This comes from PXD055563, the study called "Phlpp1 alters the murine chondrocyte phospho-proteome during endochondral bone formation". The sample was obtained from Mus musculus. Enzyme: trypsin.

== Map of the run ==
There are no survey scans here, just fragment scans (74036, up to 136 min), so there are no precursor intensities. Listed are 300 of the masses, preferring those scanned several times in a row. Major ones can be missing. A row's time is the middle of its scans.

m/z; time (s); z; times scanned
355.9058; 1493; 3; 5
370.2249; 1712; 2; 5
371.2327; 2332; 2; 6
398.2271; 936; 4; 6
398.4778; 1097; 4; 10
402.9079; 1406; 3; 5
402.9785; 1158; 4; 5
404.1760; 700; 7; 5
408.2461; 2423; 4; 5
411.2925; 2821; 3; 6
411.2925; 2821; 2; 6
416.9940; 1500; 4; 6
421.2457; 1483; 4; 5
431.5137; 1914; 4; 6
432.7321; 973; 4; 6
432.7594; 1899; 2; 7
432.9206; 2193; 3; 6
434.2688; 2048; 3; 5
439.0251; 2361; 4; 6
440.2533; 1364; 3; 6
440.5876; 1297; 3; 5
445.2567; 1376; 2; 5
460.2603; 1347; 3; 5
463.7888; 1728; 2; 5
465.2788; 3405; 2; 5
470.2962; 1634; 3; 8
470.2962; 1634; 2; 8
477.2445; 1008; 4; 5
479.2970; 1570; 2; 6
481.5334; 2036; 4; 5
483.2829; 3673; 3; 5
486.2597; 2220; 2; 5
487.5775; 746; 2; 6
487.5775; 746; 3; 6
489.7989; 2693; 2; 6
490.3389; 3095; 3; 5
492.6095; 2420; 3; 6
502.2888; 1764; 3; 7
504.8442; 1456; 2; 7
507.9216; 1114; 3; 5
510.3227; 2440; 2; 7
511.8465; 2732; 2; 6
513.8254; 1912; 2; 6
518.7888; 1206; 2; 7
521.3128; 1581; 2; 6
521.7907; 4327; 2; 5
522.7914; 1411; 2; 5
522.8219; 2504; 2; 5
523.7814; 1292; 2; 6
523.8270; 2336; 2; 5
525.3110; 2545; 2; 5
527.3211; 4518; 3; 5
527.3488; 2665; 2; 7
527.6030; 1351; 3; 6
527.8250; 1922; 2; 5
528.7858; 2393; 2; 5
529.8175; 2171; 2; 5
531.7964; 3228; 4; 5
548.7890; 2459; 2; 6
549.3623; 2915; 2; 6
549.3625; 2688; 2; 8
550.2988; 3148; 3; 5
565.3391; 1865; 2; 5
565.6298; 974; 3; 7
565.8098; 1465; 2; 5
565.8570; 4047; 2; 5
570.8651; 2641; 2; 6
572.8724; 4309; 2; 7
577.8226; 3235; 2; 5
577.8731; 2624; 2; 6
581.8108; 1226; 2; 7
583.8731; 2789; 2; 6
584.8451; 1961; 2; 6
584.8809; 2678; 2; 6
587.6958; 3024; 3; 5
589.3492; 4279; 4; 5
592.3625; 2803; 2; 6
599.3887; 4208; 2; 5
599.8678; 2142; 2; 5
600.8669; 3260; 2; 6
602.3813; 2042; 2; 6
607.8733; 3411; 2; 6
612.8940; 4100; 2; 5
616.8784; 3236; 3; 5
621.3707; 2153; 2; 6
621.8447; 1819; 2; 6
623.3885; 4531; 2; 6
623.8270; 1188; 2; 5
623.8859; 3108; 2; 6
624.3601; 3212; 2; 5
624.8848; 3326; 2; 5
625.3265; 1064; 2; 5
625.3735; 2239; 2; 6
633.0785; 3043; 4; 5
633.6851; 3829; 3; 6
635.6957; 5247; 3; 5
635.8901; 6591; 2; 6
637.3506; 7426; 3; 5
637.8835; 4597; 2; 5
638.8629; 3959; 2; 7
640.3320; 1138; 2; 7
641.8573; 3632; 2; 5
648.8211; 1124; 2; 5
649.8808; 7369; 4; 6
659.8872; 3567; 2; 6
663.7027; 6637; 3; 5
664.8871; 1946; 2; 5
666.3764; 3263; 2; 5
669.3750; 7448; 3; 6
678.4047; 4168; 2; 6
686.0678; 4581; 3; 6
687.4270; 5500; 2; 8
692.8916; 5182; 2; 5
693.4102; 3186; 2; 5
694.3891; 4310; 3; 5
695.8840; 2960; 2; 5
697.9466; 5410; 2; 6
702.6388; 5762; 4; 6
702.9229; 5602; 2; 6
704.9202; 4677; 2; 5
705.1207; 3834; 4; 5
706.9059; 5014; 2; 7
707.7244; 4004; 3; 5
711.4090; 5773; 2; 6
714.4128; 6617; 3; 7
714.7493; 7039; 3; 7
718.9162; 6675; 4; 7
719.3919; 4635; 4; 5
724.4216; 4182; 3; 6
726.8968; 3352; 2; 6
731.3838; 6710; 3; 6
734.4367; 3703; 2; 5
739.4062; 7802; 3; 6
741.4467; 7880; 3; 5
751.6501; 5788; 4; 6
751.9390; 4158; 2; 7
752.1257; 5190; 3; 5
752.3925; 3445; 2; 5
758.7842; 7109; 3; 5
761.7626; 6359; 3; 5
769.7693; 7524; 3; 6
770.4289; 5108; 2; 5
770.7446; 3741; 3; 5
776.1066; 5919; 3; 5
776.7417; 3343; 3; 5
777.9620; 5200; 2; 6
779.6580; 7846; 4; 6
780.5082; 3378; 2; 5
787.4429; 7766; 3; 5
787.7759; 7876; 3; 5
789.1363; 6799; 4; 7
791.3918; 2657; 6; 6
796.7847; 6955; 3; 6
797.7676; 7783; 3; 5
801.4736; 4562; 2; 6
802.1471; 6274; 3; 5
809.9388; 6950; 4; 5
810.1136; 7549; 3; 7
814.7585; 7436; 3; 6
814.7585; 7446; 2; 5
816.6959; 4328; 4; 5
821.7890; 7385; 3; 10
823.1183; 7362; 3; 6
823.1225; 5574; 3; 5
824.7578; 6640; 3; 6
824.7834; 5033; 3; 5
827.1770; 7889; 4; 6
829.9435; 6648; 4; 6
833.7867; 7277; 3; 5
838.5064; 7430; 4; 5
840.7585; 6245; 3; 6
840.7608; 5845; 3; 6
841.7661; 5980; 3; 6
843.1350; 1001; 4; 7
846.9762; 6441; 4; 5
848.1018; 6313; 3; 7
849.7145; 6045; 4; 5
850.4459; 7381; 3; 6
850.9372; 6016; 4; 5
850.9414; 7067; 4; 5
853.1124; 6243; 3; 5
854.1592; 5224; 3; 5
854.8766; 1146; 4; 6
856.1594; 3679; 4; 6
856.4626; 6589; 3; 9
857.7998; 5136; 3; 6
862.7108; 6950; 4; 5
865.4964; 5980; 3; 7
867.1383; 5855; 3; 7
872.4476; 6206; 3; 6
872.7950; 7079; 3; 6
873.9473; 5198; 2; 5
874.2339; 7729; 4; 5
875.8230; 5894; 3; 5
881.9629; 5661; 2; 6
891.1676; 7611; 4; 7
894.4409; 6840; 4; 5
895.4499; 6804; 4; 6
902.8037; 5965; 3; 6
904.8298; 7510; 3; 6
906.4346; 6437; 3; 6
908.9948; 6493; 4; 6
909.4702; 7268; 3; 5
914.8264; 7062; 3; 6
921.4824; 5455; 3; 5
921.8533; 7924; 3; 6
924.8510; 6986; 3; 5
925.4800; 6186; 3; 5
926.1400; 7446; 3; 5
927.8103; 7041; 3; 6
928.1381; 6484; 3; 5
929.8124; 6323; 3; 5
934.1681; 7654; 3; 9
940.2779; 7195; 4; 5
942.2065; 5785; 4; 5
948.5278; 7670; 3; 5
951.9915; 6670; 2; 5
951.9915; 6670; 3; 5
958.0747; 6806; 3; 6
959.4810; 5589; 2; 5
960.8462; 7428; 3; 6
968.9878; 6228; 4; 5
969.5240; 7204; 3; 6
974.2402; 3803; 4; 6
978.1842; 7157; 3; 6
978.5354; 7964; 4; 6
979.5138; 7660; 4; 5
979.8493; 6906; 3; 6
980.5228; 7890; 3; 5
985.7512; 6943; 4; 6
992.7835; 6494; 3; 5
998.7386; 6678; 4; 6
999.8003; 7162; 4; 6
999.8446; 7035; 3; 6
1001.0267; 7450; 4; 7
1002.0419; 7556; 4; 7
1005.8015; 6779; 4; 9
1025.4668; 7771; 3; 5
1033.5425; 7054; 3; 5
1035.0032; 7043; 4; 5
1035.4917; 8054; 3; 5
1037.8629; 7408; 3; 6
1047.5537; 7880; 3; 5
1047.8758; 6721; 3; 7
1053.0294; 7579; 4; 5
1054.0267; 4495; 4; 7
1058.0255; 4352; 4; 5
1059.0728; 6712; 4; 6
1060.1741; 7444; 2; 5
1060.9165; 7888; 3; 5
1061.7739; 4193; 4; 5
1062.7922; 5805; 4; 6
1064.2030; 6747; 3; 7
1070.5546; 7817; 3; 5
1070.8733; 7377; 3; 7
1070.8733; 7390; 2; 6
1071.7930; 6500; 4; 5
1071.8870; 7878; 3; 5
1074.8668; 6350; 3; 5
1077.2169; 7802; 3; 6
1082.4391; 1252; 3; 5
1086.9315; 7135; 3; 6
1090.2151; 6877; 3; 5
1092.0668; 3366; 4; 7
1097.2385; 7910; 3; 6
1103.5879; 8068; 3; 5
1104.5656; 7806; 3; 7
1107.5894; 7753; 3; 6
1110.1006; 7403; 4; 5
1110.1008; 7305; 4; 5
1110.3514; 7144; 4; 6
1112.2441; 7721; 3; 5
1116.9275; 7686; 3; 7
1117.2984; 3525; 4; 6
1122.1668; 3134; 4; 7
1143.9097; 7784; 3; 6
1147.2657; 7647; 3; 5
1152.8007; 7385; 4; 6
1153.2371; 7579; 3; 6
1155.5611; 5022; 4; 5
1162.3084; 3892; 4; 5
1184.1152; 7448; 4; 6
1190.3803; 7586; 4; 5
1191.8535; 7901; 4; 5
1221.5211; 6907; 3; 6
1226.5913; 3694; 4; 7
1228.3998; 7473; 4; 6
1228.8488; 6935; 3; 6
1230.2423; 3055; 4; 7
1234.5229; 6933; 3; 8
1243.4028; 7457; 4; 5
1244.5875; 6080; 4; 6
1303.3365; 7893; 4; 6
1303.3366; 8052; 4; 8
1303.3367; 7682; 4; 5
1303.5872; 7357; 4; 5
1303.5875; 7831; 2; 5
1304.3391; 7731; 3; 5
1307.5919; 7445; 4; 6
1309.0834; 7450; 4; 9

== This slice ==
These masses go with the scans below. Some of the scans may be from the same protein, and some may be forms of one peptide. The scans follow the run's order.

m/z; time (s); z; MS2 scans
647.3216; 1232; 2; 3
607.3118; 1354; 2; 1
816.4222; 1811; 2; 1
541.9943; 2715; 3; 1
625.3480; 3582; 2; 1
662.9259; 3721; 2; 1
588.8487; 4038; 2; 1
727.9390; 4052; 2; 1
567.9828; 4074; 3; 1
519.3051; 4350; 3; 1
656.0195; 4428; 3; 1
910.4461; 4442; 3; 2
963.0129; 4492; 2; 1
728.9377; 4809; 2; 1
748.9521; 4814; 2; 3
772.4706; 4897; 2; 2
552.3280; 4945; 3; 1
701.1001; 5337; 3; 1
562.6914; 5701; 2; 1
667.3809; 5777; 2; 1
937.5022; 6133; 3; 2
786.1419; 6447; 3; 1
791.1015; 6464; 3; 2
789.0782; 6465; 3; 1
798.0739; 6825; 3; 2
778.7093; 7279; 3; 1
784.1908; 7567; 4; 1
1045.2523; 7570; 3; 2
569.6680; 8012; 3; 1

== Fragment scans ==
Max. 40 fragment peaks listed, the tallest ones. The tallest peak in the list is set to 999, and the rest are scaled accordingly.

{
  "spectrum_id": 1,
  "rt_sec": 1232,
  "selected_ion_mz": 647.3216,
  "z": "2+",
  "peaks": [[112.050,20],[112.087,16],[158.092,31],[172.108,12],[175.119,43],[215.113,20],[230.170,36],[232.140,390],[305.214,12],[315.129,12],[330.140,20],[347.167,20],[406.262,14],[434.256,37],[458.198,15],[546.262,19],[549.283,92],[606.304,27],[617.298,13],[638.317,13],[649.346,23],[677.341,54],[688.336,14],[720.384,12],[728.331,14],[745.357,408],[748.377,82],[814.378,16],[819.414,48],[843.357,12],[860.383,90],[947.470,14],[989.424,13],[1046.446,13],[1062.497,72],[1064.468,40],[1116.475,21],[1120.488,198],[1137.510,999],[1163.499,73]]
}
Ranked matches:
* (+304.21)-EDGAAAQDGR	confident, 99%
From: Synaptojanin-2-binding protein (Synj2bp, Q9D6K5)
Identified fragments: 175.12: y1 | 232.14: y2 | 347.17: y3 | 546.26: y5 | 617.30: y6 | 688.34: y7 | 745.36: y8 | 860.38: y9 | 434.26: b1 | 549.28: b2 | 606.30: b3 | 677.34: b4 | 748.38: b5 | 819.41: b6 | 947.47: b7 | 1062.50: b8 | 158.09: y1-NH3 | 215.11: y2-NH3 | 330.14: y3-NH3 | 458.20: y4-NH3 | 728.33: y8-NH3 | 843.36: y9-NH3 | 406.26: a1 | 649.35: a4 | 720.38: a5 | 638.32: precursor-H2O++ | 315.13: AQD internal | 112.09: immonium R-NH3 | 305.21: whole tag

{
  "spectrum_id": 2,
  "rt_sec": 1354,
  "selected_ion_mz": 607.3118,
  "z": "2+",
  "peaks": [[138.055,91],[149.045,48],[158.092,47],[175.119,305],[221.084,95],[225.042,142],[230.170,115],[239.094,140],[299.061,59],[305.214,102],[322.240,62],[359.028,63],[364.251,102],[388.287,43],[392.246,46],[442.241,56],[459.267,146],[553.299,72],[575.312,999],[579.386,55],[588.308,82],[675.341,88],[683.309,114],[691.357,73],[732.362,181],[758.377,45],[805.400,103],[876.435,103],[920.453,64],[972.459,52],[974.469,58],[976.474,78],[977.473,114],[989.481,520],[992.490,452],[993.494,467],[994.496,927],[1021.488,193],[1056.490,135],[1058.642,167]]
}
Ranked matches:
* (+304.21)-SM(+15.99)SENAVR	confident, 99%
From: Mitochondrial fission factor (Mff, Q6PCP5)
Identified fragments: 175.12: y1 | 459.27: y4 | 588.31: y5 | 675.34: y6 | 392.25: b1 | 158.09: y1-NH3 | 442.24: y4-NH3 | 758.38: y7-CH4SO | 691.36: b4-CH4SO | 805.40: b5-CH4SO | 876.44: b6-CH4SO | 1021.49: b7-H2O | 364.25: a1 | 575.31: precursor-CH4SO++ | 305.21: whole tag

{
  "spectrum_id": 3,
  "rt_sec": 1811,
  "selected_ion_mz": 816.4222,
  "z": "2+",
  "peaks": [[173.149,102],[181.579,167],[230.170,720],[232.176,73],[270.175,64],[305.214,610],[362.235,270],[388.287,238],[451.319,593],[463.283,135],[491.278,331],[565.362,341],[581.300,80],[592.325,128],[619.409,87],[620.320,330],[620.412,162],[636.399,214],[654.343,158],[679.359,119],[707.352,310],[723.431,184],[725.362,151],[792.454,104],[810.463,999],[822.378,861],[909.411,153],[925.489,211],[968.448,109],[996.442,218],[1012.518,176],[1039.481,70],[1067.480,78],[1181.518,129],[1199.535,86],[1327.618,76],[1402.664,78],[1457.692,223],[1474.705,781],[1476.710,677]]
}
Ranked matches:
* (+304.21)-GEESN(+0.98)SSANK(+304.21)	confident, 99%
From: Alpha-soluble NSF attachment protein (Napa, Q9DB05) (or a close relative)
Identified fragments: 451.32: y1 | 565.36: y2 | 636.40: y3 | 723.43: y4 | 810.46: y5 | 925.49: y6 | 1012.52: y7 | 362.24: b1 | 491.28: b2 | 620.32: b3 | 707.35: b4 | 822.38: b5 | 909.41: b6 | 996.44: b7 | 1067.48: b8 | 1181.52: b9 | 792.45: y5-H2O | 463.28: a2 | 592.33: a3 | 679.36: a4 | 968.45: a7 | 1039.48: a8 | 305.21: whole tag

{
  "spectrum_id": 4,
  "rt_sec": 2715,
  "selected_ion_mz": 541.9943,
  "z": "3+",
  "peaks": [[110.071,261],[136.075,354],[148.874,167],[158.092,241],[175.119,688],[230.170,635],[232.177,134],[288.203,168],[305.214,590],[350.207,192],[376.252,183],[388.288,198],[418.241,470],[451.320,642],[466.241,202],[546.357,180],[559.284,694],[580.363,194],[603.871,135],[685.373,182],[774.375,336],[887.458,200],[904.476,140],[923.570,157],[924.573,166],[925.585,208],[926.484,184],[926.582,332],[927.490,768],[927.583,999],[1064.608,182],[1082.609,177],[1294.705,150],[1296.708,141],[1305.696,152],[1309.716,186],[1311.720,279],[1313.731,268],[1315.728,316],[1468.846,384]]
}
Ranked matches:
* (+304.21)-K(+304.21)LPGSDVSGR	confident, 99%
From: F-box only protein 28 (Fbxo28, Q8BIG4)
Identified fragments: 175.12: y1 | 418.24: y4 | 774.38: y8 | 887.46: y9 | 546.36: b5++ | 603.87: b6++ | 158.09: y1-NH3 | 305.21: whole tag

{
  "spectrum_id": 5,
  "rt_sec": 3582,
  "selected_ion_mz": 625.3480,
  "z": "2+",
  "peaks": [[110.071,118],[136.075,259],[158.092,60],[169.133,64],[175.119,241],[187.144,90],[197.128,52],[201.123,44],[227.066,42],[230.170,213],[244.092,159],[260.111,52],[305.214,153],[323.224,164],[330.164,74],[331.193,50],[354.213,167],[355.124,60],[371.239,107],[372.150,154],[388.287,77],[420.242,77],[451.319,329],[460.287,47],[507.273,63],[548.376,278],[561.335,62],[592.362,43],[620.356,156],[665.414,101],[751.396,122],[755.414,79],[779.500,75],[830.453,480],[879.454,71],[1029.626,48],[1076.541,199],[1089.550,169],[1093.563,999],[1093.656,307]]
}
Ranked matches:
* (+304.21)-DSLMQPVR	confident, 99%
From: Vacuolar protein sorting-associated protein 4A (Vps4a, Q8VEJ9)
Identified fragments: 175.12: y1 | 371.24: y3 | 830.45: y7 | 420.24: b1 | 507.27: b2 | 620.36: b3 | 751.40: b4 | 879.45: b5 | 158.09: y1-NH3 | 354.21: y3-NH3 | 592.36: a3 | 305.21: whole tag

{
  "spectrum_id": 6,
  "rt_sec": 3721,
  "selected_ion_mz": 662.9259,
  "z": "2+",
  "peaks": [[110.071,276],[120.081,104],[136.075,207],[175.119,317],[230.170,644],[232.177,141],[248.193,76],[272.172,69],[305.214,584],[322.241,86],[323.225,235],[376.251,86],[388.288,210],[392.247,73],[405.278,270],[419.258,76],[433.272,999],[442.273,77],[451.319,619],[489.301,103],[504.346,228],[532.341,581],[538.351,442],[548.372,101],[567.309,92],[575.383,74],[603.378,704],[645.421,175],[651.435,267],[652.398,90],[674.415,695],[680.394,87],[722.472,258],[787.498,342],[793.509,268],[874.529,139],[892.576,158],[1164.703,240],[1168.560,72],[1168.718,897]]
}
Ranked matches:
* (+304.21)-QVAALSK(+304.21)	confident, 99%
From: Protein FAM76B (Fam76b, Q80XP8)
Identified fragments: 451.32: y1 | 538.35: y2 | 651.44: y3 | 722.47: y4 | 793.51: y5 | 892.58: y6 | 433.27: b1 | 532.34: b2 | 603.38: b3 | 674.42: b4 | 787.50: b5 | 874.53: b6 | 405.28: a1 | 504.35: a2 | 575.38: a3 | 305.21: whole tag

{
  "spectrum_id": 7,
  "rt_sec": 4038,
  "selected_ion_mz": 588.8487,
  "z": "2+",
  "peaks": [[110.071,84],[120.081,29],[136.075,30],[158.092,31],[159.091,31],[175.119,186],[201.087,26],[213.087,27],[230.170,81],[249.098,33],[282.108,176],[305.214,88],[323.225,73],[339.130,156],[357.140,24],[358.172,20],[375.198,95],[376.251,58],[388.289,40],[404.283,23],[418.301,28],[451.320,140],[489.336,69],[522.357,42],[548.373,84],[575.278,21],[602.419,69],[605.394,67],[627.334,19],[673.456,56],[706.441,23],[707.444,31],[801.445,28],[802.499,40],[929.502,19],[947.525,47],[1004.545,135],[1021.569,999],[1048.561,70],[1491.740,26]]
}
Ranked matches:
* (+304.21)-ALLAEAER	confident, 99%
From: Alpha-soluble NSF attachment protein (Napa, Q9DB05)
Identified fragments: 175.12: y1 | 375.20: y3 | 575.28: y5 | 801.45: y7 | 376.25: b1 | 489.34: b2 | 602.42: b3 | 673.46: b4 | 802.50: b5 | 158.09: y1-NH3 | 358.17: y3-NH3 | 305.21: whole tag

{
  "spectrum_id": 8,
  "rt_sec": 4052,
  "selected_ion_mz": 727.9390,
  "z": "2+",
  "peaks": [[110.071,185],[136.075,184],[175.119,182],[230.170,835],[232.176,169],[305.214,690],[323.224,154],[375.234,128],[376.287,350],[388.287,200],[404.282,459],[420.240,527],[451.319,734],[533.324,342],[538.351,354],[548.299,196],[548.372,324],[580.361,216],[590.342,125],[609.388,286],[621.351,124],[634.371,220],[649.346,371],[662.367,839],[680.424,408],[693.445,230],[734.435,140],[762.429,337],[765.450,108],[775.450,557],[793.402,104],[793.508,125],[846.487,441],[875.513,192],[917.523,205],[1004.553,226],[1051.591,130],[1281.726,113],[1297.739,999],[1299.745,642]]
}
Ranked matches:
* (+304.21)-DQTILEK(+304.21)	fairly confident, 85%
* (+304.21)-DQTLIEK(+304.21)	doubtful, 15%
The sequence fits with Ile and with Leu.
From: Protein FAM76B (Fam76b, Q80XP8) (or a close relative)
Identified fragments, taking the likeliest candidate: 451.32: y1 | 580.36: y2 | 693.45: y3 | 420.24: b1 | 548.30: b2 | 649.35: b3 | 762.43: b4 | 875.51: b5 | 1004.55: b6 | 621.35: a3 | 734.44: a4 | 305.21: whole tag

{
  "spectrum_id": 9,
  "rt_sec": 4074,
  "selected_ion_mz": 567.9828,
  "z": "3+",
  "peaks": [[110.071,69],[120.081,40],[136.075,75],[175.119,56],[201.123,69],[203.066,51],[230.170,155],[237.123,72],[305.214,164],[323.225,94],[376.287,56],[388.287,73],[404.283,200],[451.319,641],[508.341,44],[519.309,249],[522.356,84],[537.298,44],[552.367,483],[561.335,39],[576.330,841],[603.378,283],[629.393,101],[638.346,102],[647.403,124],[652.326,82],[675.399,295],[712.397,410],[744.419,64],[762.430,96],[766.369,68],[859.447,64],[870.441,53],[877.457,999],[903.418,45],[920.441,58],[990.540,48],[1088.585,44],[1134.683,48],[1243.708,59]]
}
Ranked matches:
* (+304.21)-VDGVSDIC(+57.02)TK(+304.21)	confident, 99%
From: BOS complex subunit NOMO1 (Nomo1, Q6GQT9)
Identified fragments: 451.32: y1 | 552.37: y2 | 712.40: y3 | 404.28: b1 | 519.31: b2 | 576.33: b3 | 675.40: b4 | 762.43: b5 | 877.46: b6 | 990.54: b7 | 744.42: b5-H2O | 859.45: b6-H2O | 376.29: a1 | 647.40: a4 | 203.07: SD internal | 305.21: whole tag

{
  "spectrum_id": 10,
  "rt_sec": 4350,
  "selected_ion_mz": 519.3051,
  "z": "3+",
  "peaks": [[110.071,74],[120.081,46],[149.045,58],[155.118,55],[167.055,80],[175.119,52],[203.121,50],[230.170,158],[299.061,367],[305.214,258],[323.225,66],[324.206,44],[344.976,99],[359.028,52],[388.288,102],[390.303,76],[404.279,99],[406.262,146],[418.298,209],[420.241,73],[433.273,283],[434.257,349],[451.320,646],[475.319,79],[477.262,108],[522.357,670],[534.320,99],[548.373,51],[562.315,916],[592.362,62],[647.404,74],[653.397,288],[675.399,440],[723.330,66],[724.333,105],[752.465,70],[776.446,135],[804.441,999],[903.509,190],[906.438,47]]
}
Ranked matches:
* (+304.21)-QEIEVMAK(+304.21)	confident, 99%
From: CAAX prenyl protease 1 homolog (Zmpste24, Q80W54)
Identified fragments: 451.32: y1 | 522.36: y2 | 653.40: y3 | 752.47: y4 | 433.27: b1 | 562.32: b2 | 675.40: b3 | 804.44: b4 | 903.51: b5 | 534.32: a2 | 647.40: a3 | 776.45: a4 | 305.21: whole tag

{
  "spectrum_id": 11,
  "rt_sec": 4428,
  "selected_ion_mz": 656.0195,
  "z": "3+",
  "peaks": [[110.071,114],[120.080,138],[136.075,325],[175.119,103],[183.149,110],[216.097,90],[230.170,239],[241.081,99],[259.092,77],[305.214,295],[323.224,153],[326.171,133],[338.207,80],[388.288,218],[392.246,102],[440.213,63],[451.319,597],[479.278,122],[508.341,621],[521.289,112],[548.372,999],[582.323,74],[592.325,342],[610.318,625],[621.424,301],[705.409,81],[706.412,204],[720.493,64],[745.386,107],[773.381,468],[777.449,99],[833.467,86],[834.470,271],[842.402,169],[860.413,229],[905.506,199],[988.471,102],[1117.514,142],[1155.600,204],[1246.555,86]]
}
Ranked matches:
* (+304.21)-SSMYSQEEVLGK(+304.21)	confident, 99%
From: Nuclear pore complex protein Nup133 (Nup133, Q8R0G9)
Identified fragments: 451.32: y1 | 508.34: y2 | 621.42: y3 | 720.49: y4 | 392.25: b1 | 479.28: b2 | 610.32: b3 | 773.38: b4 | 860.41: b5 | 988.47: b6 | 1117.51: b7 | 1246.56: b8 | 842.40: b5-H2O | 582.32: a3 | 745.39: a4 | 216.10: SQ internal | 241.08: EE-H2O internal | 259.09: EE internal | 136.08: immonium Y | 305.21: whole tag

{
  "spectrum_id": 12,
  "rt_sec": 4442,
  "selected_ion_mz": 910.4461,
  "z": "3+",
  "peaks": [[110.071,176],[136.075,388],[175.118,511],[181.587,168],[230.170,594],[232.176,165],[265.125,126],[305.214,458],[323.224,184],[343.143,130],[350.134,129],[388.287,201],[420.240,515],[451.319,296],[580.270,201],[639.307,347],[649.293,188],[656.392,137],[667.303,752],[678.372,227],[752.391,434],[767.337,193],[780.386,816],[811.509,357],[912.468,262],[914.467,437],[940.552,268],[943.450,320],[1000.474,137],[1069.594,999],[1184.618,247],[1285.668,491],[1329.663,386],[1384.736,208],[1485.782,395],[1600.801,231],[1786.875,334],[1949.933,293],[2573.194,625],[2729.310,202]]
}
Ranked matches:
* (+304.21)-DC(+57.02)SIYGEDTVTDEEGK(+304.21)FR	confident, 99%
From: BOS complex subunit NOMO1 (Nomo1, Q6GQT9)
Identified fragments: 175.12: y1 | 811.51: y4 | 940.55: y5 | 1069.59: y6 | 1184.62: y7 | 1285.67: y8 | 1384.74: y9 | 1485.78: y10 | 1600.80: y11 | 1786.88: y13 | 1949.93: y14 | 420.24: b1 | 580.27: b2 | 667.30: b3 | 780.39: b4 | 943.45: b5 | 1000.47: b6 | 649.29: b3-H2O | 639.31: a3 | 752.39: a4 | 2729.31: precursor | 350.13: YGE internal | 136.08: immonium Y | 305.21: whole tag

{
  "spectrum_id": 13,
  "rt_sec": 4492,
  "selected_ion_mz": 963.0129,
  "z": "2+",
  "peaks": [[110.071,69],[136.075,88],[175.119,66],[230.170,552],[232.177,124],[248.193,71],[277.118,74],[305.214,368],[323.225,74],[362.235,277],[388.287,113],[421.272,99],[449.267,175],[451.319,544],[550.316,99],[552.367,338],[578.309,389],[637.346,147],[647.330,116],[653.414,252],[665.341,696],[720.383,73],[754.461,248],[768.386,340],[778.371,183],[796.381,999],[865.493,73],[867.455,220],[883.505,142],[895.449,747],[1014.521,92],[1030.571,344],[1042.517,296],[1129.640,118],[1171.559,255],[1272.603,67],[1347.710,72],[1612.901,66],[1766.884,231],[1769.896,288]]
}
Ranked matches:
* (+304.21)-GSESMVFETTTK(+304.21)	confident, 99%
From: Nuclear pore complex protein Nup133 (Nup133, Q8R0G9)
Identified fragments: 451.32: y1 | 552.37: y2 | 653.41: y3 | 754.46: y4 | 883.51: y5 | 1030.57: y6 | 1129.64: y7 | 1347.71: y9 | 362.24: b1 | 449.27: b2 | 578.31: b3 | 665.34: b4 | 796.38: b5 | 895.45: b6 | 1042.52: b7 | 1171.56: b8 | 1272.60: b9 | 865.49: y5-H2O | 647.33: b4-H2O | 778.37: b5-H2O | 421.27: a2 | 550.32: a3 | 637.35: a4 | 768.39: a5 | 867.46: a6 | 1014.52: a7 | 277.12: FE internal | 305.21: whole tag

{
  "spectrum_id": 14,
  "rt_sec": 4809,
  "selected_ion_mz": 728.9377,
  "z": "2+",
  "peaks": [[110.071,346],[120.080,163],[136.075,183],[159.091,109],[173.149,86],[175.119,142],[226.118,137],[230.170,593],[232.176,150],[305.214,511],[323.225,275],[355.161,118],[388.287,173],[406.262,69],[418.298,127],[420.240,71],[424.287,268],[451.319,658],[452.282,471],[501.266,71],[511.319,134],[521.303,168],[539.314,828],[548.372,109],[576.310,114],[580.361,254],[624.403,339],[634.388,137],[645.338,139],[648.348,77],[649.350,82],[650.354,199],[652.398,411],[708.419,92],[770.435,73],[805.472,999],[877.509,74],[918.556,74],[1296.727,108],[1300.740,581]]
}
Ranked matches:
* (+304.21)-FSLPQEK(+304.21)	confident, 99%
From: Nuclear pore complex protein Nup133 (Nup133, Q8R0G9)
Identified fragments: 451.32: y1 | 580.36: y2 | 708.42: y3 | 805.47: y4 | 918.56: y5 | 452.28: b1 | 539.31: b2 | 652.40: b3 | 877.51: b5 | 521.30: b2-H2O | 634.39: b3-H2O | 424.29: a1 | 511.32: a2 | 624.40: a3 | 226.12: PQ internal | 355.16: PQE internal | 120.08: immonium F | 305.21: whole tag

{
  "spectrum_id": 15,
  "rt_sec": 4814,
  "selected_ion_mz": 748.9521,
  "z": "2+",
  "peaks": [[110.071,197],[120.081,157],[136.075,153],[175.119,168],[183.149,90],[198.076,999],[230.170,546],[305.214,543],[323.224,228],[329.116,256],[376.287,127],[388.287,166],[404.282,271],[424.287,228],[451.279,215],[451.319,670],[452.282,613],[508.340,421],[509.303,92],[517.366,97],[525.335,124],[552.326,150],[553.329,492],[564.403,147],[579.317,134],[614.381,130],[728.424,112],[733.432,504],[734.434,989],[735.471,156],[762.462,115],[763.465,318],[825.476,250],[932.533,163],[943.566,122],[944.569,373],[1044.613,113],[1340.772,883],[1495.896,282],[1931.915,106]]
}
Ranked matches:
* (+304.21)-FTPLPEGK(+304.21)	confident, 99%
From: CAAX prenyl protease 1 homolog (Zmpste24, Q80W54)
Identified fragments: 451.32: y1 | 508.34: y2 | 734.43: y4 | 944.57: y6 | 452.28: b1 | 553.33: b2 | 763.47: b4 | 424.29: a1 | 525.34: a2 | 735.47: a4 | 120.08: immonium F | 305.21: whole tag

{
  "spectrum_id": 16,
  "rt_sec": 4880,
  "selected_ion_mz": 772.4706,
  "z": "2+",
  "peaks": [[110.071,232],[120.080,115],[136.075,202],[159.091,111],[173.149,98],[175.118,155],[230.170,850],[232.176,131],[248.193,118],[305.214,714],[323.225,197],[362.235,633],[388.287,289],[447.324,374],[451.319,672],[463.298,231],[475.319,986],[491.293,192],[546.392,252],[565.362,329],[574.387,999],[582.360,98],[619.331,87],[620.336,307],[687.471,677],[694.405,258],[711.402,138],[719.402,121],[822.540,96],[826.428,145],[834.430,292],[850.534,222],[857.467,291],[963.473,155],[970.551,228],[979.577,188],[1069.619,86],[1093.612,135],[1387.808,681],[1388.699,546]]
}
Ranked matches:
* (+304.21)-GLVLYENK(+304.21)	confident, 99%
From: Protein Niban 2 (Niban2, Q8R1F1)
Identified fragments: 451.32: y1 | 565.36: y2 | 694.41: y3 | 857.47: y4 | 970.55: y5 | 1069.62: y6 | 362.24: b1 | 475.32: b2 | 574.39: b3 | 687.47: b4 | 850.53: b5 | 979.58: b6 | 1093.61: b7 | 447.32: a2 | 546.39: a3 | 822.54: a5 | 136.08: immonium Y | 305.21: whole tag

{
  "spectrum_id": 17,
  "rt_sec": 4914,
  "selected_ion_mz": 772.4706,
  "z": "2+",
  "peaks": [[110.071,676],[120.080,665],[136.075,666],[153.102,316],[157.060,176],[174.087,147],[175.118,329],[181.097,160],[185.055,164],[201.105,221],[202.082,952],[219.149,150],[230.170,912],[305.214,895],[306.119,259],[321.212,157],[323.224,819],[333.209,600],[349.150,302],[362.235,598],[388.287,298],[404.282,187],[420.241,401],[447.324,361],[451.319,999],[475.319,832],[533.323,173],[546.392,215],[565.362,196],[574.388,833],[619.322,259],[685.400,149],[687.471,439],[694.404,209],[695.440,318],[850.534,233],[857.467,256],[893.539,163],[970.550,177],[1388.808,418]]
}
The same precursor as scan 16. Recurring here: scan 16's b3, b4, b5, y1, y2, y3, y4 and y5.
Ranked matches:
* (+304.21)-GLVLYENK(+304.21)	confident, 99%
From: Protein Niban 2 (Niban2, Q8R1F1)
Identified fragments: 451.32: y1 | 565.36: y2 | 694.40: y3 | 857.47: y4 | 970.55: y5 | 362.24: b1 | 475.32: b2 | 574.39: b3 | 687.47: b4 | 850.53: b5 | 447.32: a2 | 546.39: a3 | 136.08: immonium Y | 305.21: whole tag

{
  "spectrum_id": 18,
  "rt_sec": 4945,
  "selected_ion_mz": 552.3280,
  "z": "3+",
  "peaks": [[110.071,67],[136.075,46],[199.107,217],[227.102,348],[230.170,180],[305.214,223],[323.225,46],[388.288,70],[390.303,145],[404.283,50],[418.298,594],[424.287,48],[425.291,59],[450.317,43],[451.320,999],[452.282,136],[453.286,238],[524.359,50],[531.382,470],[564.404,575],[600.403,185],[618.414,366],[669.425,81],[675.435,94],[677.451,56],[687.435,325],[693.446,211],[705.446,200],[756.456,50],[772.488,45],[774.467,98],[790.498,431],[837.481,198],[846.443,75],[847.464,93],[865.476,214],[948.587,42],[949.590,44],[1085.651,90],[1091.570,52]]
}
Ranked matches:
* (+304.21)-ILSSC(+57.02)PEIK(+304.21)	confident, 99%
From: Pyridoxal phosphate homeostasis protein (Plpbp, Q9Z2Y8)
Identified fragments: 451.32: y1 | 564.40: y2 | 693.45: y3 | 790.50: y4 | 418.30: b1 | 531.38: b2 | 618.41: b3 | 705.45: b4 | 865.48: b5 | 1091.57: b7 | 675.44: y3-H2O | 772.49: y4-H2O | 600.40: b3-H2O | 687.44: b4-H2O | 847.46: b5-H2O | 390.30: a1 | 677.45: a4 | 837.48: a5 | 199.11: PE-CO internal | 227.10: PE internal | 305.21: whole tag

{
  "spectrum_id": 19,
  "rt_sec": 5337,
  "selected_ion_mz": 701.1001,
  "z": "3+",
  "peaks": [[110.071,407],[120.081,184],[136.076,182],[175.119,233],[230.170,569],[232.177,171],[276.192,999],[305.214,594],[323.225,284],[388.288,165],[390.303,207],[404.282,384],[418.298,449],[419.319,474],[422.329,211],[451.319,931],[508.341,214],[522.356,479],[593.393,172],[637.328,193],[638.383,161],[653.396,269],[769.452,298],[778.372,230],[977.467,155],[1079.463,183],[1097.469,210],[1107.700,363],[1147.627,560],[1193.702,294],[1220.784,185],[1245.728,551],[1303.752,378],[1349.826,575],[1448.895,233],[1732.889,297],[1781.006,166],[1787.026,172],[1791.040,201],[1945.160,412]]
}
Compared with scan 10, the neutral mass is about 545.38 Da heavier. The peaks in common include that scan's y1, y2 and y3. Shifted by that mass: scan 10's b2 to 1107.70 (b4 here), b3 to 1220.78 (b5 here), b4 to 1349.83 (b6 here), b5 to 1448.90 (b7 here).
Ranked matches:
* (+304.21)-LK(+304.21)QEIEVMAK(+304.21)	confident, 99%
From: CAAX prenyl protease 1 homolog (Zmpste24, Q80W54)
Identified fragments: 451.32: y1 | 522.36: y2 | 653.40: y3 | 418.30: b1 | 1107.70: b4 | 1220.78: b5 | 1349.83: b6 | 1448.90: b7 | 390.30: a1 | 305.21: whole tag

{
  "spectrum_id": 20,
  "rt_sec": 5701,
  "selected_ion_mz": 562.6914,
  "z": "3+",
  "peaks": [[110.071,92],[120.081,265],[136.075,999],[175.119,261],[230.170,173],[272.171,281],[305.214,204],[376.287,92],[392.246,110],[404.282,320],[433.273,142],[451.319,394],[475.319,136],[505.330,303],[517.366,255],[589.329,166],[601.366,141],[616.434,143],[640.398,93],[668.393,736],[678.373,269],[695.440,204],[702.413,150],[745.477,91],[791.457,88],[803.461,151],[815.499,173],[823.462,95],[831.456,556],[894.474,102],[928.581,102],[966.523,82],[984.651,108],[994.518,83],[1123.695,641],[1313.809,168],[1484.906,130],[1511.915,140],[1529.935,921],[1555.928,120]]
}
Ranked matches:
* (+304.21)-RTPVILISEVVR	fairly confident, 90%
From: Huntingtin (Htt, P42859)
Identified fragments: 175.12: y1 | 589.33: y5 | 702.41: y6 | 815.50: y7 | 928.58: y8 | 984.65: b6 | 1313.81: b9 | 305.21: whole tag

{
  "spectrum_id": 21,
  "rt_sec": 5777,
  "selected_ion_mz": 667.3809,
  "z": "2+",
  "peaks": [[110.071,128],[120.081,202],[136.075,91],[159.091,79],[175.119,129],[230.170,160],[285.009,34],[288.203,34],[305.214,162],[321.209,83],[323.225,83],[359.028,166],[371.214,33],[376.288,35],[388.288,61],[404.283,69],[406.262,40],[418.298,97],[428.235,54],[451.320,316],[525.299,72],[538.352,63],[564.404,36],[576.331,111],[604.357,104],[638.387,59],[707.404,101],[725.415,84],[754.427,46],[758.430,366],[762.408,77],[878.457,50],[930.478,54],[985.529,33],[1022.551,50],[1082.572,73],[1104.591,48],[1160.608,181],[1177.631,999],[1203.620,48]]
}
Ranked matches:
* (+304.21)-VGDWLGNIR	confident, 99%
From: Huntingtin (Htt, P42859)
Identified fragments: 175.12: y1 | 288.20: y2 | 758.43: y6 | 930.48: y8 | 404.28: b1 | 576.33: b3 | 762.41: b4 | 376.29: a1 | 159.09: immonium W | 305.21: whole tag

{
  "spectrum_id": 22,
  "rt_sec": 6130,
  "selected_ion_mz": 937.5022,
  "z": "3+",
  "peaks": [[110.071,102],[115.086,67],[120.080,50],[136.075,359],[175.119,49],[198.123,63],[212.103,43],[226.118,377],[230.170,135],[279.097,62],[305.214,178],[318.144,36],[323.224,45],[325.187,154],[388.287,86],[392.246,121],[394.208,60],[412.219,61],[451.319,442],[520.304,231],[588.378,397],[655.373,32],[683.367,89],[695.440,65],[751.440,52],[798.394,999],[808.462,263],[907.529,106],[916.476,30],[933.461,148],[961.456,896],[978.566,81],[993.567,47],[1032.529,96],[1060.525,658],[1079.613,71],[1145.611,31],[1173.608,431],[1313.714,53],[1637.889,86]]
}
Ranked matches:
* (+304.21)-SQYDYVLPQVSFTAVGYHK(+304.21)	confident, 99%
From: BOS complex subunit NOMO1 (Nomo1, Q6GQT9)
Identified fragments: 451.32: y1 | 588.38: y2 | 751.44: y3 | 808.46: y4 | 907.53: y5 | 978.57: y6 | 1079.61: y7 | 1313.71: y9 | 1637.89: y12 | 392.25: b1 | 520.30: b2 | 683.37: b3 | 798.39: b4 | 961.46: b5 | 1060.53: b6 | 1173.61: b7 | 655.37: a3 | 933.46: a5 | 1032.53: a6 | 1145.61: a7 | 198.12: PQ-CO internal | 226.12: PQ internal | 279.10: YD internal | 325.19: PQV internal | 412.22: PQVS internal | 110.07: immonium H | 120.08: immonium F | 136.08: immonium Y | 305.21: whole tag

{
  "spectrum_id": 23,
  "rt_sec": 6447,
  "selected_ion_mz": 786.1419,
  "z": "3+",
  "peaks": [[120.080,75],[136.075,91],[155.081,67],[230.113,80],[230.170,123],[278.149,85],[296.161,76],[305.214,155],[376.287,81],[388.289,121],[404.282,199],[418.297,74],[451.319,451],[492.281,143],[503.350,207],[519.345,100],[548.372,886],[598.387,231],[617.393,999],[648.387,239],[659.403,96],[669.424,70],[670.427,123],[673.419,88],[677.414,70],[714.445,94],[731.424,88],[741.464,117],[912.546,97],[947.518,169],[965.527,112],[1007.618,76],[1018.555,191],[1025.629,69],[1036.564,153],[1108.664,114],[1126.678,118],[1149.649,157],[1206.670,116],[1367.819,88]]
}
Ranked matches:
* (+304.21)-VVNPPTLTQLQALEPK(+304.21)	confident, 99%
From: Acyl-coenzyme A thioesterase 8 (Acot8, P58137)
Identified fragments: 451.32: y1 | 548.37: y2 | 677.41: y3 | 404.28: b1 | 503.35: b2 | 617.39: b3 | 714.45: b4 | 912.55: b6 | 1025.63: b7 | 1126.68: b8 | 1367.82: b10 | 659.40: y3-H2O | 1007.62: b7-H2O | 1108.66: b8-H2O | 376.29: a1 | 230.11: TQ internal | 278.15: PPT-H2O internal | 296.16: PPT internal | 305.21: whole tag

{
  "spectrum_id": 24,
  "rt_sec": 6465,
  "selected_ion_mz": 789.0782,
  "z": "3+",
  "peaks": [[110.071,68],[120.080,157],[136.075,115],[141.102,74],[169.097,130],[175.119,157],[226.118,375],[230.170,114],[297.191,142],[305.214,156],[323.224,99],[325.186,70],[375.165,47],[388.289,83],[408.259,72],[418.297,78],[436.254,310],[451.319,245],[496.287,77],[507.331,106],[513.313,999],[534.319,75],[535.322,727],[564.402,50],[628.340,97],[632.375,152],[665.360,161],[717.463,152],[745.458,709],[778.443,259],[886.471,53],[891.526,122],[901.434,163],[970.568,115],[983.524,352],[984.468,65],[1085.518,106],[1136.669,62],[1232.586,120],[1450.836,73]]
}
Ranked matches:
* (+304.21)-MVPIPAGVFTM(+15.99)GTDDPQIR	confident, 99%
From: Formylglycine-generating enzyme (Sumf1, Q8R0F3)
Identified fragments: 175.12: y1 | 513.31: y4 | 628.34: y5 | 901.43: y8 | 436.25: b1 | 535.32: b2 | 632.38: b3 | 745.46: b4 | 970.57: b7 | 496.29: y4-NH3 | 984.47: y9-CH4SO | 1085.52: y10-CH4SO | 1232.59: y11-CH4SO | 408.26: a1 | 507.33: a2 | 717.46: a4 | 141.10: PA-CO internal | 169.10: PA internal | 226.12: PQ internal | 325.19: PAGV internal | 120.08: immonium F | 305.21: whole tag
Apparently also in the isolation window: (+304.21)-ATGMLLQYTVPGAEAAAQLR/3 at m/z 789.10, with 534.32: b3 | 665.36: b4 | 778.44: b5 | 886.47: y9 | 891.53: b6 | 983.52: y10

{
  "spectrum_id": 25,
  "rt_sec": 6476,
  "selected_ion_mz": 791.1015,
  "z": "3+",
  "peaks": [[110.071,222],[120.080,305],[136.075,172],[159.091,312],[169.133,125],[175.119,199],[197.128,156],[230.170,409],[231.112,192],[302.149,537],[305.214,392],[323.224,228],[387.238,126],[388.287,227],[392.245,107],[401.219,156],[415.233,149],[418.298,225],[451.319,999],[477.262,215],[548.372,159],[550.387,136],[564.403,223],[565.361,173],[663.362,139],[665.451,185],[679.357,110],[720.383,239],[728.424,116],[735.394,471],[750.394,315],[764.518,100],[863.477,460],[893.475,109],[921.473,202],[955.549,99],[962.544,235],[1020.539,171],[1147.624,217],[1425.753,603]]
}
Ranked matches:
* (+304.21)-SGTGQWVPVLQDFSNK(+304.21)	fairly confident, 90%
From: T-cell immunomodulatory protein (Itfg1, Q99KW9)
Identified fragments: 451.32: y1 | 565.36: y2 | 392.25: b1 | 735.39: b5 | 921.47: b6 | 1020.54: b7 | 893.48: a6 | 120.08: immonium F | 159.09: immonium W | 305.21: whole tag

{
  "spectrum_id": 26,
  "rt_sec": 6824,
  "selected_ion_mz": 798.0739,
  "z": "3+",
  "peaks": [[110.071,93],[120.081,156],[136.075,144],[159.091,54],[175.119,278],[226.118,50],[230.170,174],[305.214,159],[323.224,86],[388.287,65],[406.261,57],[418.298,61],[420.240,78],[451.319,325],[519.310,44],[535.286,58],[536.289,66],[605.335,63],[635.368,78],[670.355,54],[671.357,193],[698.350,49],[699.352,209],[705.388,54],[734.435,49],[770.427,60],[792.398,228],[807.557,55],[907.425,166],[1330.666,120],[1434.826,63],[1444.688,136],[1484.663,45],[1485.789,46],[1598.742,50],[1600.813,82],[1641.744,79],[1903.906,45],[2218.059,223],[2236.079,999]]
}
Ranked matches:
* (+304.21)-TTQVPQYILDDFIQNDR, carrying a sodium ion in place of a proton (+21.982 Da) at an undetermined site	tentative, 40%
From: ATP-dependent RNA helicase A (Dhx9, O70133), if the peptide is right
Identified fragments: 175.12: y1 | 792.40: y6 | 907.43: y7 | 406.26: b1 | 635.37: b3 | 734.44: b4 | 1485.79: b10 | 1600.81: b11 | 1641.74: y13-NH3 | 120.08: immonium F | 136.08: immonium Y | 305.21: whole tag

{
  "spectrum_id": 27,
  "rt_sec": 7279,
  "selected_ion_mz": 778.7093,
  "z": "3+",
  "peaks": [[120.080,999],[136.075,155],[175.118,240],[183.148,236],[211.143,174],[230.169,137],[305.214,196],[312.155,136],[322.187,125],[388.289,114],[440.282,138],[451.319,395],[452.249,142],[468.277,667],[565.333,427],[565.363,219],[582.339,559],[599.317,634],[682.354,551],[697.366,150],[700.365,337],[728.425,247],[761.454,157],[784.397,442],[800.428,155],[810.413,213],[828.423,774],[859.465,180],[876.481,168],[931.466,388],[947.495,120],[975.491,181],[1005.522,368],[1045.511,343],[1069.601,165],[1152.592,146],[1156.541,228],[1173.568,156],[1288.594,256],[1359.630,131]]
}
Ranked matches:
* (+304.21)-YMTQFADQNFSDFLFR	confident, 99%
From: Nuclear pore complex protein Nup133 (Nup133, Q8R0G9)
Identified fragments: 175.12: y1 | 322.19: y2 | 582.34: y4 | 697.37: y5 | 784.40: y6 | 931.47: y7 | 1045.51: y8 | 1173.57: y9 | 1288.59: y10 | 1359.63: y11 | 468.28: b1 | 599.32: b2 | 700.37: b3 | 828.42: b4 | 975.49: b5 | 1156.54: y9-NH3 | 682.35: b3-H2O | 810.41: b4-H2O | 440.28: a1 | 800.43: a4 | 947.50: a5 | 120.08: immonium F | 136.08: immonium Y | 305.21: whole tag
Apparently also in the isolation window: (+304.21)-M(+15.99)LPVDEFLPIMYNK(+304.21)/3 at m/z 778.76, with 451.32: y1 | 565.33: b2 | 565.36: y2 | 728.43: y3 | 761.45: b4 | 859.47: y4 | 876.48: b5 | 1005.52: b6 | 1069.60: y6 | 1152.59: b7

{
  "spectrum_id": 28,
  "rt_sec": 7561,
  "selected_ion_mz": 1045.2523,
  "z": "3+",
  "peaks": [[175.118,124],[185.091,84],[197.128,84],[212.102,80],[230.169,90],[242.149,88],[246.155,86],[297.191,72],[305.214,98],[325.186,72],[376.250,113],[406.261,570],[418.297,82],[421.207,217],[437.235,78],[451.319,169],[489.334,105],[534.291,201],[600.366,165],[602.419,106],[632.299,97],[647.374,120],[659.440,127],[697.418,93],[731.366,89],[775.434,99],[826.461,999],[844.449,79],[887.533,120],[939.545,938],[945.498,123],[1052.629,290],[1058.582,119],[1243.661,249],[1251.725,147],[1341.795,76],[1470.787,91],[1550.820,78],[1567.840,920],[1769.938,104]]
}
Ranked matches:
* (+304.21)-TPPPELLQALTTPGGLGQLTLVQEEAR	confident, 99%
From: Huntingtin (Htt, P42859)
Identified fragments: 175.12: y1 | 246.16: y2 | 632.30: y5 | 731.37: y6 | 844.45: y7 | 945.50: y8 | 1058.58: y9 | 1243.66: y11 | 1470.79: y14 | 1567.84: y15 | 1769.94: y17 | 406.26: b1 | 600.37: b3 | 697.42: b4 | 826.46: b5 | 939.55: b6 | 1052.63: b7 | 1251.73: b9 | 1550.82: y15-NH3 | 212.10: PGG internal | 242.15: LQ internal | 325.19: PGGL internal | 421.21: PPPE internal | 437.24: PPEL internal | 534.29: PPPEL internal | 647.37: PPPELL internal | 305.21: whole tag

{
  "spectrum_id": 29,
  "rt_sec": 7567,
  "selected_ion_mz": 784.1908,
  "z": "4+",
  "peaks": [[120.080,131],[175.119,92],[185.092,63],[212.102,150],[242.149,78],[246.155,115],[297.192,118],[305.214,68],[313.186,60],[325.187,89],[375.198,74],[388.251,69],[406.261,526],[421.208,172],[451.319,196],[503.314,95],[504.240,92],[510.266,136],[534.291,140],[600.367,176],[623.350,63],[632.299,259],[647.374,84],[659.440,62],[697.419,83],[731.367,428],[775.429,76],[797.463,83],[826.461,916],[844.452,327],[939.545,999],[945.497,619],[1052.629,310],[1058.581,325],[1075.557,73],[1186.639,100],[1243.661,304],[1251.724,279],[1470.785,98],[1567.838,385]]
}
The same neutral mass as scan 28, at another charge and at about the same time. Shared peaks include that scan's y5, y6, y7, y8, y9, y11, y14 and y15.
Ranked matches:
* (+304.21)-TPPPELLQALTTPGGLGQLTLVQEEAR	confident, 99%
From: Huntingtin (Htt, P42859)
Identified fragments: 175.12: y1 | 246.16: y2 | 375.20: y3 | 504.24: y4 | 632.30: y5 | 731.37: y6 | 844.45: y7 | 945.50: y8 | 1058.58: y9 | 1186.64: y10 | 1243.66: y11 | 1470.79: y14 | 1567.84: y15 | 406.26: b1 | 503.31: b2 | 600.37: b3 | 697.42: b4 | 826.46: b5 | 939.55: b6 | 1052.63: b7 | 1251.72: b9 | 212.10: PGG internal | 242.15: LQ internal | 313.19: LQA internal | 325.19: PGGL internal | 421.21: PPPE internal | 510.27: PGGLGQ internal | 534.29: PPPEL internal | 647.37: PPPELL internal | 305.21: whole tag

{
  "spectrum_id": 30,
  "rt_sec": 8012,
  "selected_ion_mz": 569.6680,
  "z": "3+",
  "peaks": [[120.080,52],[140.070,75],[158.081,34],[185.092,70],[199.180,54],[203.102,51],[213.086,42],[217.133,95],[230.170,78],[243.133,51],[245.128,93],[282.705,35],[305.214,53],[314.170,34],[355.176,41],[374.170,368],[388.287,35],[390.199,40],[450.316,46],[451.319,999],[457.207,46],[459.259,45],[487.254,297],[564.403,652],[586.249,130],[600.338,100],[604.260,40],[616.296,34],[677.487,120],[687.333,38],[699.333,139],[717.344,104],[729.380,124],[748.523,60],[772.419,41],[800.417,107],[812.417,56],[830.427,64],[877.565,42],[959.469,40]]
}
Ranked matches:
* ETPFELIEALLK(+304.21)	confident, 99%
From: ATP-dependent RNA helicase A (Dhx9, O70133)
Identified fragments: 451.32: y1 | 564.40: y2 | 282.71: y2++ | 677.49: y3 | 748.52: y4 | 877.57: y5 | 604.26: b5 | 717.34: b6 | 830.43: b7 | 959.47: b8 | 213.09: b2-H2O | 457.21: b4-H2O | 586.25: b5-H2O | 699.33: b6-H2O | 812.42: b7-H2O | 203.10: a2 | 217.13: PF-CO internal | 243.13: EL internal | 245.13: PF internal | 314.17: IEA internal | 374.17: PFE internal | 390.20: FEL internal | 487.25: PFEL internal | 600.34: PFELI internal | 729.38: PFELIE internal | 120.08: immonium F | 305.21: whole tag

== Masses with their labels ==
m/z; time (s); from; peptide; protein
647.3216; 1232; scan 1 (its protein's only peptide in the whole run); (+304.21)-EDGAAAQDGR; Synj2bp (rests on one peptide)
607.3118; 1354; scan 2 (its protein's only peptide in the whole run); (+304.21)-SM(+15.99)SENAVR; Mff (rests on one peptide)
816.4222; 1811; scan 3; (+304.21)-GEESN(+0.98)SSANK(+304.21); Napa (or a close relative)
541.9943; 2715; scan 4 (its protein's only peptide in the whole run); (+304.21)-K(+304.21)LPGSDVSGR; Fbxo28 (rests on one peptide)
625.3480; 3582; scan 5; (+304.21)-DSLMQPVR; Vps4a
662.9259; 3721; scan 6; (+304.21)-QVAALSK(+304.21); Fam76b
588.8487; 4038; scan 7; (+304.21)-ALLAEAER; Napa
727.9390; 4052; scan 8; (+304.21)-DQTILEK(+304.21); Fam76b (or a close relative)
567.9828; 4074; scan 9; (+304.21)-VDGVSDIC(+57.02)TK(+304.21); Nomo1
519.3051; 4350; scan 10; (+304.21)-QEIEVMAK(+304.21); Zmpste24
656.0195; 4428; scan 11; (+304.21)-SSMYSQEEVLGK(+304.21); Nup133
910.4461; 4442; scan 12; (+304.21)-DC(+57.02)SIYGEDTVTDEEGK(+304.21)FR; Nomo1
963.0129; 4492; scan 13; (+304.21)-GSESMVFETTTK(+304.21); Nup133
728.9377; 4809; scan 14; (+304.21)-FSLPQEK(+304.21); Nup133
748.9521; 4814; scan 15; (+304.21)-FTPLPEGK(+304.21); Zmpste24
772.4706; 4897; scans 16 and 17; (+304.21)-GLVLYENK(+304.21); Niban2
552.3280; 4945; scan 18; (+304.21)-ILSSC(+57.02)PEIK(+304.21); Plpbp
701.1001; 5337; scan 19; (+304.21)-LK(+304.21)QEIEVMAK(+304.21); Zmpste24
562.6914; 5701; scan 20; (+304.21)-RTPVILISEVVR; Htt
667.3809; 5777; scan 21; (+304.21)-VGDWLGNIR; Htt
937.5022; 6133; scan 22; (+304.21)-SQYDYVLPQVSFTAVGYHK(+304.21); Nomo1
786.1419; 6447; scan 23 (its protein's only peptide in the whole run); (+304.21)-VVNPPTLTQLQALEPK(+304.21); Acot8 (rests on one peptide)
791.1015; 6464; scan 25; (+304.21)-SGTGQWVPVLQDFSNK(+304.21); Itfg1
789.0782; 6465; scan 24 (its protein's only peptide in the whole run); (+304.21)-MVPIPAGVFTM(+15.99)GTDDPQIR; Sumf1 (rests on one peptide)
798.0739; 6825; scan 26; (+304.21)-TTQVPQYILDDFIQNDR with a sodium ion in place of a proton (+21.982 Da) (unlocalised) (only a guess); Dhx9, if the peptide is right
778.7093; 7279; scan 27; (+304.21)-YMTQFADQNFSDFLFR; Nup133
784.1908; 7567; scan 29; (+304.21)-TPPPELLQALTTPGGLGQLTLVQEEAR; Htt
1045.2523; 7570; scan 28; (+304.21)-TPPPELLQALTTPGGLGQLTLVQEEAR; Htt
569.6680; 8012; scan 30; ETPFELIEALLK(+304.21); Dhx9

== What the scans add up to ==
- Scans 3 and 7: 2 peptides of Alpha-soluble NSF attachment protein (Napa, Q9DB05). These scans cover residues 12-19 and 154-163 of its 295 residues. 1 of the peptides could also come from a close relative.
- Scans 6 and 8: 2 peptides of Protein FAM76B (Fam76b, Q80XP8). These scans cover residues 267-273 and 319-325 of its 339 residues. 1 of the peptides could also come from a close relative.
- Scans 9, 12 and 22: 3 peptides of BOS complex subunit NOMO1 (Nomo1, Q6GQT9). These scans cover residues 101-110, 979-996 and 1113-1131 of its 1214 residues.
- Scans 10, 15 and 19: 3 peptides of CAAX prenyl protease 1 homolog (Zmpste24, Q80W54). These scans cover residues 226-243 of its 475 residues.
- Scans 11, 13, 14 and 27: 4 peptides of Nuclear pore complex protein Nup133 (Nup133, Q8R0G9). These scans cover residues 434-440, 497-508, 746-757 and 887-902 of its 1155 residues.
- Scans 20, 21, 28 and 29: 3 peptides of Huntingtin (Htt, P42859). These scans cover residues 365-391, 767-775 and 2668-2679 of its 3119 residues.